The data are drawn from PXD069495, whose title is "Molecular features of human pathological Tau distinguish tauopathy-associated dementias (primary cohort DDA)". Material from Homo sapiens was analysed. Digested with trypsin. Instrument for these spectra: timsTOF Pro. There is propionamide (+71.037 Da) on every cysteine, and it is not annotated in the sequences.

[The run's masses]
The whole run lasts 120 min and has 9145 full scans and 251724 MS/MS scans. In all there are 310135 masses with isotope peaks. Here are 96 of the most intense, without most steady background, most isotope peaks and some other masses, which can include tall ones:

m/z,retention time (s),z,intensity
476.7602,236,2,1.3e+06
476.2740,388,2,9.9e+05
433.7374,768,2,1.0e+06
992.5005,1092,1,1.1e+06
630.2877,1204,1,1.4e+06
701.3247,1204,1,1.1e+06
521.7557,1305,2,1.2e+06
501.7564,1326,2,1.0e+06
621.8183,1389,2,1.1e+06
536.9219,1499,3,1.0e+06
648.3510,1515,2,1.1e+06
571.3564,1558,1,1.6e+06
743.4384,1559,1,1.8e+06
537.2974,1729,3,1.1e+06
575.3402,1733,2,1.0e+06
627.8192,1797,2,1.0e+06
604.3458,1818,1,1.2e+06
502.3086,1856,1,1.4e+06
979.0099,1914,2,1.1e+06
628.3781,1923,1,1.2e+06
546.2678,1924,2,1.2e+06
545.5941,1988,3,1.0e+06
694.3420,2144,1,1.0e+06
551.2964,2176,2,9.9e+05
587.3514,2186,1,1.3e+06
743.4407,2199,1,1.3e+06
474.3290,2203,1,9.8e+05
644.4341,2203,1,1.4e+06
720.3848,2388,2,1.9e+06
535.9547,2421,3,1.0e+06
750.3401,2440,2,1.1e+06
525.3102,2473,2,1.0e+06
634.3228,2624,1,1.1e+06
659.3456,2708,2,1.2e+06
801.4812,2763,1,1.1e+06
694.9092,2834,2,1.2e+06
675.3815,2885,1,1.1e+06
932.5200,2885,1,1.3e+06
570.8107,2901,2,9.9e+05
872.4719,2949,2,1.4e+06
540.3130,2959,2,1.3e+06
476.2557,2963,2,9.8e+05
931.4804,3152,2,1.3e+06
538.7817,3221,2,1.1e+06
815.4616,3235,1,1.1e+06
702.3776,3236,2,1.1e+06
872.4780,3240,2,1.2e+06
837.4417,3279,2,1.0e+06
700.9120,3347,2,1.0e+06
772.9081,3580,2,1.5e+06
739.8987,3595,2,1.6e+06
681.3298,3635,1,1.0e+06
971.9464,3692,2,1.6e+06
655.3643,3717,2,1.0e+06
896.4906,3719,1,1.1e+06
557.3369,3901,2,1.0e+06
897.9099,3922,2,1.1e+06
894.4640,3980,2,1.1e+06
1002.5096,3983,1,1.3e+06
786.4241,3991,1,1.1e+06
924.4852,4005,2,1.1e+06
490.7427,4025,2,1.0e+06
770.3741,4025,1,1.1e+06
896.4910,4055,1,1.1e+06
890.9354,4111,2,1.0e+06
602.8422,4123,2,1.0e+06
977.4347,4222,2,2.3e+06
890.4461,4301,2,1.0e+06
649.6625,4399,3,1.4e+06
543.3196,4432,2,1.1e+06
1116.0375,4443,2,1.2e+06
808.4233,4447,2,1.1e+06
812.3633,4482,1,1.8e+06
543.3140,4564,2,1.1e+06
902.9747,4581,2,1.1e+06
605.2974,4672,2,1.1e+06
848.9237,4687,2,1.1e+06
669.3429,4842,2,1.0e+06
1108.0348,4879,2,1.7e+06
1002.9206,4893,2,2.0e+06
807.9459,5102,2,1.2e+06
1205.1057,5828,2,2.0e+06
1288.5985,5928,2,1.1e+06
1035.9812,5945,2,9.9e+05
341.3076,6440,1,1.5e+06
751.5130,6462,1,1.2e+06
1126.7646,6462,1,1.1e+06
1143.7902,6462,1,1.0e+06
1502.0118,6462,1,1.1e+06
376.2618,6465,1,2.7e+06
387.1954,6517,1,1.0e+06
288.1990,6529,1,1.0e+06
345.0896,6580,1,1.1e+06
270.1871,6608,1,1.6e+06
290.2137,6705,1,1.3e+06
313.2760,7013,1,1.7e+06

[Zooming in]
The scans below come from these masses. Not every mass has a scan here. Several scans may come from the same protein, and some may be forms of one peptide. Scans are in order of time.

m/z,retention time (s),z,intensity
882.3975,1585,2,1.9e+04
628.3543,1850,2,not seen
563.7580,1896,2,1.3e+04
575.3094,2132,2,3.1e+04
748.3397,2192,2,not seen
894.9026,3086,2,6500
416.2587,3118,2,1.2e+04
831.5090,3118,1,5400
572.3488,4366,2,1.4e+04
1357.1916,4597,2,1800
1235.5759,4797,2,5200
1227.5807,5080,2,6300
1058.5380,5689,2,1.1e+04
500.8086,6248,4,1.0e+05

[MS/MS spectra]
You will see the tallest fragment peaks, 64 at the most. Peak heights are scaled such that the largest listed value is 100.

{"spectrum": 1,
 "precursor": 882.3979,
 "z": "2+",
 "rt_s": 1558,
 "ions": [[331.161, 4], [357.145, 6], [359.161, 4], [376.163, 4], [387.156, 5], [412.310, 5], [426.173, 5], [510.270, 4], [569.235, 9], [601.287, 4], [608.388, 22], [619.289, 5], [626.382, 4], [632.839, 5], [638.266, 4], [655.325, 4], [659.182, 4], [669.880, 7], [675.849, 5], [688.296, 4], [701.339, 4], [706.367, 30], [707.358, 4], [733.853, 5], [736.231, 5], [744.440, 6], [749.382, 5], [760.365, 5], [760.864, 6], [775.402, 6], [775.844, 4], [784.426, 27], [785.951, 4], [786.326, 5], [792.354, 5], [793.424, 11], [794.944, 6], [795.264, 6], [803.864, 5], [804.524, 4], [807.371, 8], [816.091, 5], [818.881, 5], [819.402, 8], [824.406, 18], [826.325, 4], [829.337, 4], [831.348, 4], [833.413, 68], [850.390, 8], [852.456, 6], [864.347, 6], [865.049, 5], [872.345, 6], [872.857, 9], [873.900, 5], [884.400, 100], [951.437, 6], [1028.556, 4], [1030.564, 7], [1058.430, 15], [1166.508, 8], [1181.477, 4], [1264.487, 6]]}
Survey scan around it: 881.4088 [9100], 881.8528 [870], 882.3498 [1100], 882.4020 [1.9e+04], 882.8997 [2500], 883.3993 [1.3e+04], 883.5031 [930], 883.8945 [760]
Candidate peptides: no reliable match

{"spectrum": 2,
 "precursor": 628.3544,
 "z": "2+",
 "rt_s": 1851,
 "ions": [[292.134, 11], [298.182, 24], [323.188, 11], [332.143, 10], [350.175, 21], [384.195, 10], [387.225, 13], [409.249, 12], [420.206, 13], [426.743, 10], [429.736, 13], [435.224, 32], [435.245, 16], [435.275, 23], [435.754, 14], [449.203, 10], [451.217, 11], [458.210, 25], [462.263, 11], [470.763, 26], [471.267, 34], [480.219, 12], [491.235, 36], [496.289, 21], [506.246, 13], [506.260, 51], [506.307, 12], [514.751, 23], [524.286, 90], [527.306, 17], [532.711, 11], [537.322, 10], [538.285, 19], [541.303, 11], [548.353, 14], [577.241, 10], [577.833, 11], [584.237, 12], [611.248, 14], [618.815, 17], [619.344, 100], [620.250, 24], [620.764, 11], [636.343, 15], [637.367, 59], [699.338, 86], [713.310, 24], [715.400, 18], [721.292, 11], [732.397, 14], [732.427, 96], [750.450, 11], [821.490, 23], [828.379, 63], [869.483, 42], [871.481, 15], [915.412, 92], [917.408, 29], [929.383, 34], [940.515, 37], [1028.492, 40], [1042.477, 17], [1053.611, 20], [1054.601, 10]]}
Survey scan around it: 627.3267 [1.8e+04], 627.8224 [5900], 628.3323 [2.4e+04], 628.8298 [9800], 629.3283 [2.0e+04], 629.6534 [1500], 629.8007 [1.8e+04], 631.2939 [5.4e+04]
Candidate peptides:
1) TTLAHIIASNSK [0.99]
Annotated peaks:
ion	m/z
b3-H2O	298.182
b4	387.225
y4	435.224
y8^2+	435.245
int. LAHI	435.275
y9^2+	470.763
a5	496.289
y5	506.260
b5	524.286
y10^2+	527.306
y11^2+	577.833
y6	619.344
b6	637.367
y7-NH3	715.400
y7	732.427
b7	750.450
b8	821.490
y8	869.483
y9	940.515
y10	1053.611

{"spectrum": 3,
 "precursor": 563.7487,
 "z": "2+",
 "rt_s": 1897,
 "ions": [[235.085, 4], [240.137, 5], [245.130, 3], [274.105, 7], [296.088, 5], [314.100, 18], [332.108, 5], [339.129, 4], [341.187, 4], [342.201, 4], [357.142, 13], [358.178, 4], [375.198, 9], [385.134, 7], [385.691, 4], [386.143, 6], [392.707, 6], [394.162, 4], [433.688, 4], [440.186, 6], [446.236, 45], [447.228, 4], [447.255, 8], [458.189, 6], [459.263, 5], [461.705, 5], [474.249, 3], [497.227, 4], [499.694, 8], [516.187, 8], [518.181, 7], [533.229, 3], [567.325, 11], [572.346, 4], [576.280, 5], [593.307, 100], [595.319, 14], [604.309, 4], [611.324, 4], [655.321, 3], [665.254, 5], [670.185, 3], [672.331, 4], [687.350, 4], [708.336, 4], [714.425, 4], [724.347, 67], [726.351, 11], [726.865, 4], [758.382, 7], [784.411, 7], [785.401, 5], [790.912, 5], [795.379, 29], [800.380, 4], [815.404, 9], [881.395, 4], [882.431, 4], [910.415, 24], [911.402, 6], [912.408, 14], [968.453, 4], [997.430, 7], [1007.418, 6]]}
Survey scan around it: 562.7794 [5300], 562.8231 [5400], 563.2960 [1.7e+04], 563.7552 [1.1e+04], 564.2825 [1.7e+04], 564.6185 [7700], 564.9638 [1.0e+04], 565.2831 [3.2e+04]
Candidate peptides:
1) ESDAMFAAER [0.99]
Annotated peaks:
ion	m/z
int. SDA	274.105
b3-H2O	314.100
b3	332.108
y3-NH3	358.178
y3	375.198
b4-H2O	385.134
y4	446.236
y5-NH3	576.280
y5	593.307
y6	724.347
y7	795.379
y8	910.415
y9	997.430

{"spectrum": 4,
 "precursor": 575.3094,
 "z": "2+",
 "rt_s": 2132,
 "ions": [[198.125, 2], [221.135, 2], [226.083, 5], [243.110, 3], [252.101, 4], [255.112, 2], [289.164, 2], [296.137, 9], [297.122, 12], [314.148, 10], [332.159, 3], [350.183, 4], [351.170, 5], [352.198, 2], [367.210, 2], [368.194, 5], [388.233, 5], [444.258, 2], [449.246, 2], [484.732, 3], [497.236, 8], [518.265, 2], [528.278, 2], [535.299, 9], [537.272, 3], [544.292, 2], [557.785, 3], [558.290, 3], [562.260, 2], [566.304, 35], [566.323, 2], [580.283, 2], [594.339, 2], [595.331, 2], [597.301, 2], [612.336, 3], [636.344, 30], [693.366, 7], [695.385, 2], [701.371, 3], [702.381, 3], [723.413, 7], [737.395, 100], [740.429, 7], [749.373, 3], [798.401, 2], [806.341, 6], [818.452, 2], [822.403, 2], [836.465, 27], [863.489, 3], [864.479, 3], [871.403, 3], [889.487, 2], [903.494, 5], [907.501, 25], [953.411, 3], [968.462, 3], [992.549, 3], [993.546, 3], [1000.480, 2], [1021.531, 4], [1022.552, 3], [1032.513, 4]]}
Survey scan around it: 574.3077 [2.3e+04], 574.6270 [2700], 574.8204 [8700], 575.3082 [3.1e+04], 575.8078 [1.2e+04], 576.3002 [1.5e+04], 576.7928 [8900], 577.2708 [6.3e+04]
Candidate peptides:
1) QNAVTTFVNR [0.99]
Annotated peaks:
ion	m/z
b2-NH3	226.083
b2	243.110
y2	289.164
b3-H2O	296.137
b3-NH3	297.122
b3	314.148
y3	388.233
b5-NH3	497.236
y4-NH3	518.265
y4	535.299
prec-H2O^2+	566.304
b6-H2O	597.301
y5	636.344
y6	737.395
y7-H2O	818.452
y7	836.465
y8-H2O	889.487
y8	907.501
y9	1021.531

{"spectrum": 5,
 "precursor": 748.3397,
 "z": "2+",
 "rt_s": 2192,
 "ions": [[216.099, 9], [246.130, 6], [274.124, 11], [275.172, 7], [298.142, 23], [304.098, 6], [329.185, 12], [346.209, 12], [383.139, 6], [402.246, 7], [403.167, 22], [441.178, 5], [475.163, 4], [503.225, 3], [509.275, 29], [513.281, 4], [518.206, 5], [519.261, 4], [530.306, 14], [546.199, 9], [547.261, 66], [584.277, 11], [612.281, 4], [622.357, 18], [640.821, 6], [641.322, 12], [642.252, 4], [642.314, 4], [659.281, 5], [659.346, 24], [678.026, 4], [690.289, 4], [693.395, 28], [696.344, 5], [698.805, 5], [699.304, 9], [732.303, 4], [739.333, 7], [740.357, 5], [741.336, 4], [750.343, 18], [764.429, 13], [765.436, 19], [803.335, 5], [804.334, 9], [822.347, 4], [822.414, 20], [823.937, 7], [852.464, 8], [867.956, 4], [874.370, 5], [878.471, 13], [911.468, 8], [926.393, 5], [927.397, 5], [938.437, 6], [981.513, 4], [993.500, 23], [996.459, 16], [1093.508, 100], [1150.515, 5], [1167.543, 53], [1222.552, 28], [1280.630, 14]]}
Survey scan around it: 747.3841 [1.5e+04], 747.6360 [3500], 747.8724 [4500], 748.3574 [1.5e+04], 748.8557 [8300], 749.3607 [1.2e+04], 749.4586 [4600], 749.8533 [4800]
Candidate peptides:
1) VCEPCYEQLNR [0.99]
Annotated peaks:
ion	m/z
a2	246.130
b2	274.124
int. CE	304.098
y3	402.246
b3	403.167
y4-NH3	513.281
y4	530.306
y8^2+	547.261
y5-NH3	642.314
y5	659.346
y10-NH3^2+	690.289
y10^2+	698.805
prec-H2O^2+	739.333
y6	822.414
y7	996.459
y8	1093.508
y9	1222.552

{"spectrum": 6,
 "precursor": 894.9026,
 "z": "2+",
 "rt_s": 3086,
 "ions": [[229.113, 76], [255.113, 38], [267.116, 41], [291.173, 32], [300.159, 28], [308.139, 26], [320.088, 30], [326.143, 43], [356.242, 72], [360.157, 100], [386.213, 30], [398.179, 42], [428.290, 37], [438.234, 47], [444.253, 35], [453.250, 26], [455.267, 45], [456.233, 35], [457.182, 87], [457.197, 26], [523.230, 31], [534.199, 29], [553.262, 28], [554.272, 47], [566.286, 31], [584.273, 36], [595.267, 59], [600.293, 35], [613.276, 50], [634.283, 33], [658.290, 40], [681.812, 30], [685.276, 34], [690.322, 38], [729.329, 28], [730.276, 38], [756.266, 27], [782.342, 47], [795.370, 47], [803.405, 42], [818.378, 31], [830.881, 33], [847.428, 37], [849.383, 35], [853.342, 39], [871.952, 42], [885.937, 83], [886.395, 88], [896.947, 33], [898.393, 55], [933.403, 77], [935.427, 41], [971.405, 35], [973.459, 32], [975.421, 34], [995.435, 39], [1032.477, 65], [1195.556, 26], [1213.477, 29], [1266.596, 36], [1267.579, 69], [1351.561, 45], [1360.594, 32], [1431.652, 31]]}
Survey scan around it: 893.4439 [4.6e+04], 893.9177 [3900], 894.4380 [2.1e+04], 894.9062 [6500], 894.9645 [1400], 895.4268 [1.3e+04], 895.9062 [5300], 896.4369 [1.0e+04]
Candidate peptides:
1) EVMYAYVDQHDFSGK [0.95]
Annotated peaks:
ion	m/z
b3	360.157
y4	438.234
b4	523.230
y5	553.262
y6	690.322
y7	818.378
prec-NH3^2+	886.395
y8	933.403
b8	971.405
y9	1032.477
y10	1195.556
y11	1266.596
b11	1351.561

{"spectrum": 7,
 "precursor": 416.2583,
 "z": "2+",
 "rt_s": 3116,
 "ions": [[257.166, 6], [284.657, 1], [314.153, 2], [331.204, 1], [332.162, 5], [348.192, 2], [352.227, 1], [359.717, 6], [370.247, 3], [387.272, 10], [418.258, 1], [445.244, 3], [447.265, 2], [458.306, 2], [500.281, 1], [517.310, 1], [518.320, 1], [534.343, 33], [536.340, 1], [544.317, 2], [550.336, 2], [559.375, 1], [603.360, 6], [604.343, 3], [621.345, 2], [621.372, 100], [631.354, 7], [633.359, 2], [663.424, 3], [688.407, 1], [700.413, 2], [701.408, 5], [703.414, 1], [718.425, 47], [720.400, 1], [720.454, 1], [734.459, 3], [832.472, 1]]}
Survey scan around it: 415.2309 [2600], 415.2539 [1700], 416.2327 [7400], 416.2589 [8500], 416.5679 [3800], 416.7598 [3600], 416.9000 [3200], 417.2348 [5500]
Candidate peptides:
1) IPSFIVR [0.98]
Annotated peaks:
ion	m/z
int. PSF	332.162
int. SFI	348.192
y6^2+	359.717
y3-NH3	370.247
y3	387.272
b4	445.244
y4-NH3	517.310
y4	534.343
int. PSFIV	544.317
y5-H2O	603.360
y5-NH3	604.343
y5	621.372
y6-H2O	700.413
y6	718.425

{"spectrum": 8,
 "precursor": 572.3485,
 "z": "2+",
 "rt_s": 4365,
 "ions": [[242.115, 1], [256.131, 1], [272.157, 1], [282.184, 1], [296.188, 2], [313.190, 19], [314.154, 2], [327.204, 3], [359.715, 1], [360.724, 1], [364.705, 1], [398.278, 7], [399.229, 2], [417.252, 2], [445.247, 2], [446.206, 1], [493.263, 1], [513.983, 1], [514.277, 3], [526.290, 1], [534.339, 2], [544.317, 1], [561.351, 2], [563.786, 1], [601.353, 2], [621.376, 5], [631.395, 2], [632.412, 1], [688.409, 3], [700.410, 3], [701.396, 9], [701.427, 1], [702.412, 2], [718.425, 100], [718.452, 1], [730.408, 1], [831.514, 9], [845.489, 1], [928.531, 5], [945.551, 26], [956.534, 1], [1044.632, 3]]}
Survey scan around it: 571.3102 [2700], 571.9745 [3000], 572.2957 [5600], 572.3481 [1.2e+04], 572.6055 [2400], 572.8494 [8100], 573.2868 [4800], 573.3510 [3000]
Relative to scan 7, the neutral mass is about 312.18 Da heavier. Shared peaks include that scan's y4, y5, y6 and y6^2+.
Candidate peptides:
1) VVNIPSFIVR [0.99]
Annotated peaks:
ion	m/z
b3	313.190
int. VNI	327.204
y6^2+	359.715
int. IPSF	445.247
y4	534.339
int. PSFIV	544.317
y5	621.376
y6-H2O	700.410
y6-NH3	701.396
y6	718.425
y7	831.514
y8-NH3	928.531
y8	945.551
y9	1044.632

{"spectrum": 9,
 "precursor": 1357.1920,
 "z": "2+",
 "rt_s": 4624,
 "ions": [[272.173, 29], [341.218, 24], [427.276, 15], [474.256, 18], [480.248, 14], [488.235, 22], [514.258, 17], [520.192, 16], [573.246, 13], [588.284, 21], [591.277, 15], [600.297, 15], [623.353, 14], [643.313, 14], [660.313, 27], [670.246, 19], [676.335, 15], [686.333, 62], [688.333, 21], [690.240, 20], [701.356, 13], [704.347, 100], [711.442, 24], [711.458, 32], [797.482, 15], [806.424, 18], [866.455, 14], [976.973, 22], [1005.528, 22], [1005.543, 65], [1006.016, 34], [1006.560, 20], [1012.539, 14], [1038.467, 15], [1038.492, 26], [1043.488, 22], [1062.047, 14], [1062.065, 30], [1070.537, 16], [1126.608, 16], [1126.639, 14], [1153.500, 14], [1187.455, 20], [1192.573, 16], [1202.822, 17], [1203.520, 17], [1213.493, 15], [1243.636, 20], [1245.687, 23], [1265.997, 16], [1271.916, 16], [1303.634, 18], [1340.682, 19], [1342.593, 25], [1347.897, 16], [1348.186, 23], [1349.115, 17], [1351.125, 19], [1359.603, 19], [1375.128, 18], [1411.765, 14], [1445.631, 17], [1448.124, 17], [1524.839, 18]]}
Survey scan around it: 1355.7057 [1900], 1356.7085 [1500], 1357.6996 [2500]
Candidate peptides:
1) ATSTTELPPEYLTSPLSQQSQLPPK [0.90]
Annotated peaks:
ion	m/z
y3	341.218
b6-H2O	573.246
int. PPEYL	600.297
b7-H2O	686.333
b7	704.347
y18^2+	1005.528
y9	1012.539
y19^2+	1062.065
y20^2+	1126.608
b12	1303.634
prec-H2O^2+	1348.186

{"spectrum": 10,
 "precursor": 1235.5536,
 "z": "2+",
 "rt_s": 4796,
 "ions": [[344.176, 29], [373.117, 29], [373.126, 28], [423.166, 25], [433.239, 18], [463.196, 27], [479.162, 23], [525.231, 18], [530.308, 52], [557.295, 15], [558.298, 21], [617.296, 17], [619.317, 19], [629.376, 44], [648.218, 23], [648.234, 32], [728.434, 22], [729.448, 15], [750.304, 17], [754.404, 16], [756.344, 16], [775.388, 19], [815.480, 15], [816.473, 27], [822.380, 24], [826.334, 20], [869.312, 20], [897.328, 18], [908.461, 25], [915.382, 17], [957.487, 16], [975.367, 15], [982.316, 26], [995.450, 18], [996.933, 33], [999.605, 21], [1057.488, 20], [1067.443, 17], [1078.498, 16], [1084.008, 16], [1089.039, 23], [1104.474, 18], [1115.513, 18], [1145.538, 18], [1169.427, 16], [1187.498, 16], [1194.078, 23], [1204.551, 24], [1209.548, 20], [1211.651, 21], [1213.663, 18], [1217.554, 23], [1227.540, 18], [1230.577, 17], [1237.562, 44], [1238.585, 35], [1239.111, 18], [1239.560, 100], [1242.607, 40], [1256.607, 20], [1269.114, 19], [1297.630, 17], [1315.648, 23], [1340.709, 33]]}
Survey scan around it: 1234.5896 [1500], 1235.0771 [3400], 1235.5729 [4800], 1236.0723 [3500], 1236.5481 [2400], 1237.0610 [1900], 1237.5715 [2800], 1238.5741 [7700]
Candidate peptides:
1) (+42.01)-M(+15.99)NSSTSTM(+15.99)SEEPDALSVVNQLR [0.90]
Annotated peaks:
ion	m/z
b3-H2O	373.117
y4	530.308
y5	629.376
b6-H2O	648.234
y6	728.434
y7	815.480
y9	999.605
y20^2+	1084.008
y11	1211.651
y12	1340.709

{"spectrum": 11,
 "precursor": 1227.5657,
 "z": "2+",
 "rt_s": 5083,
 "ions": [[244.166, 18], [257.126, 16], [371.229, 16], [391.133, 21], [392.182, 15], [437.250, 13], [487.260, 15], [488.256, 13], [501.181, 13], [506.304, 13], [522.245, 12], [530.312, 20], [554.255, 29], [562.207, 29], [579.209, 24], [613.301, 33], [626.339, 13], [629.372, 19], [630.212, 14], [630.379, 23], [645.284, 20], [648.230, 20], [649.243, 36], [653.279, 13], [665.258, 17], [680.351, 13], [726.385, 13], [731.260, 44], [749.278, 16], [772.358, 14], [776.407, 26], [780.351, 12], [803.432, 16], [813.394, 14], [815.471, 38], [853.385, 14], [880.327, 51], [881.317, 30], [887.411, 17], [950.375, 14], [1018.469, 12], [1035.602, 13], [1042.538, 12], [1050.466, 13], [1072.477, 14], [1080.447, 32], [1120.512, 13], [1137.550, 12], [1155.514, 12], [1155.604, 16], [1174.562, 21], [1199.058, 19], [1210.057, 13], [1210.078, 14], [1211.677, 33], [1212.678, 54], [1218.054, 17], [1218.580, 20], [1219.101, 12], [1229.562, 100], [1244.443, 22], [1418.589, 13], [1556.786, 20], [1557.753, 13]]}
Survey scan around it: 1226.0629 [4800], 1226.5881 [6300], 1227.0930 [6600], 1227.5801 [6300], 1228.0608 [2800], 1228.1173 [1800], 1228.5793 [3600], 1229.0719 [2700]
Against scan 10, the neutral mass is about 15.98 Da lighter. Shared peaks include scan 10's y4, y5, y7 and y11.
Candidate peptides:
1) (+42.01)-M(+15.99)NSSTSTMSEEPDALSVVNQLR [0.90]
Annotated peaks:
ion	m/z
int. ALSV	371.229
b3	391.133
y4	530.312
b5	579.209
y5	629.372
b6-H2O	648.230
y13-H2O^2+	726.385
b7-H2O	749.278
y7	815.471
b8-H2O	880.327
b8-NH3	881.317
y11	1211.677
y14	1556.786

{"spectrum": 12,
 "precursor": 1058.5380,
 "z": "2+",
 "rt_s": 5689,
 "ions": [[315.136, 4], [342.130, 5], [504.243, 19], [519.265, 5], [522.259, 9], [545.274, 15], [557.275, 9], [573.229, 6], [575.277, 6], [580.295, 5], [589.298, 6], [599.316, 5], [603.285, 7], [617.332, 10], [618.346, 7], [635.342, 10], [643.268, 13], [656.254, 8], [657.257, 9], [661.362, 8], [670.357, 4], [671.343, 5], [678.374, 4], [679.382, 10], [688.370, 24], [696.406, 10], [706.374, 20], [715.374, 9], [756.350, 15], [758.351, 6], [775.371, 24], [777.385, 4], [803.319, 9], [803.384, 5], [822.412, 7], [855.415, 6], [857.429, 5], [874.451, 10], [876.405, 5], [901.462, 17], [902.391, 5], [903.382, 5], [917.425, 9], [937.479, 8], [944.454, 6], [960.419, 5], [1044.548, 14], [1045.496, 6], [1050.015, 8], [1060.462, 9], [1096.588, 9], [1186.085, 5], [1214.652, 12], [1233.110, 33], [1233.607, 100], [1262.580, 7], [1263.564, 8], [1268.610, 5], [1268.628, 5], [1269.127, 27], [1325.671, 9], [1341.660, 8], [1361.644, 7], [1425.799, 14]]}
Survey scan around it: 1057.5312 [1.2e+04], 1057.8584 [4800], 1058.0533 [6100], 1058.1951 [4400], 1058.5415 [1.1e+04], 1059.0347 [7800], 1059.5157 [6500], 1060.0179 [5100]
Candidate peptides:
1) DQAPDEFVGLGLVGGNVDWK [0.90]
Annotated peaks:
ion	m/z
b3	315.136
y12-NH3^2+	599.316
b6	656.254
y7-NH3	758.351
y7	775.371
b7	803.319
y8-NH3	857.429
y8	874.451
y17^2+	901.462
b8	902.391
y10	1044.548
prec-NH3^2+	1050.015
y12	1214.652
b13	1341.660

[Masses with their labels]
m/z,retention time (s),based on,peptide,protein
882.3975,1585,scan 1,unlabelled,-
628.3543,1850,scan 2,TTLAHIIASNSK,WRNIP1
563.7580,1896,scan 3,ESDAMFAAER,HGS
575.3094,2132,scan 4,QNAVTTFVNR,HGS
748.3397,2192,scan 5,VCEPCYEQLNR,HGS
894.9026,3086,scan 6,EVMYAYVDQHDFSGK,ARFGEF1
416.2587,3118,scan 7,IPSFIVR,RPS9 (or a close relative)
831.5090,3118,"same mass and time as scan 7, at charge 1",IPSFIVR,RPS9 (or a close relative)
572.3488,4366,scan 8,VVNIPSFIVR,RPS9
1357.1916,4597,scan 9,ATSTTELPPEYLTSPLSQQSQLPPK,HGS
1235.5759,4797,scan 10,(+42.01)-M(+15.99)NSSTSTM(+15.99)SEEPDALSVVNQLR,ARMC1
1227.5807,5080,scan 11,(+42.01)-M(+15.99)NSSTSTMSEEPDALSVVNQLR,ARMC1
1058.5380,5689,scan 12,DQAPDEFVGLGLVGGNVDWK,ARFGEF1
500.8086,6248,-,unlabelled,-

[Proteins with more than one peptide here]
- Scans 3, 4, 5 and 9: 4 peptides of Hepatocyte growth factor-regulated tyrosine kinase substrate (HGS, O14964). These scans cover residues 147-156, 211-221, 227-251 and 413-422 of its 777 residues.
- Scans 6 and 12: 2 peptides of Brefeldin A-inhibited guanine nucleotide-exchange protein 1 (ARFGEF1, Q9Y6D6). These scans cover residues 761-775 and 1085-1104 of its 1849 residues.
- Scans 7 and 8: 2 peptides of Small ribosomal subunit protein uS4 (RPS9, P46781). These scans cover residues 141-150 of its 194 residues. 1 of the peptides could also come from a close relative.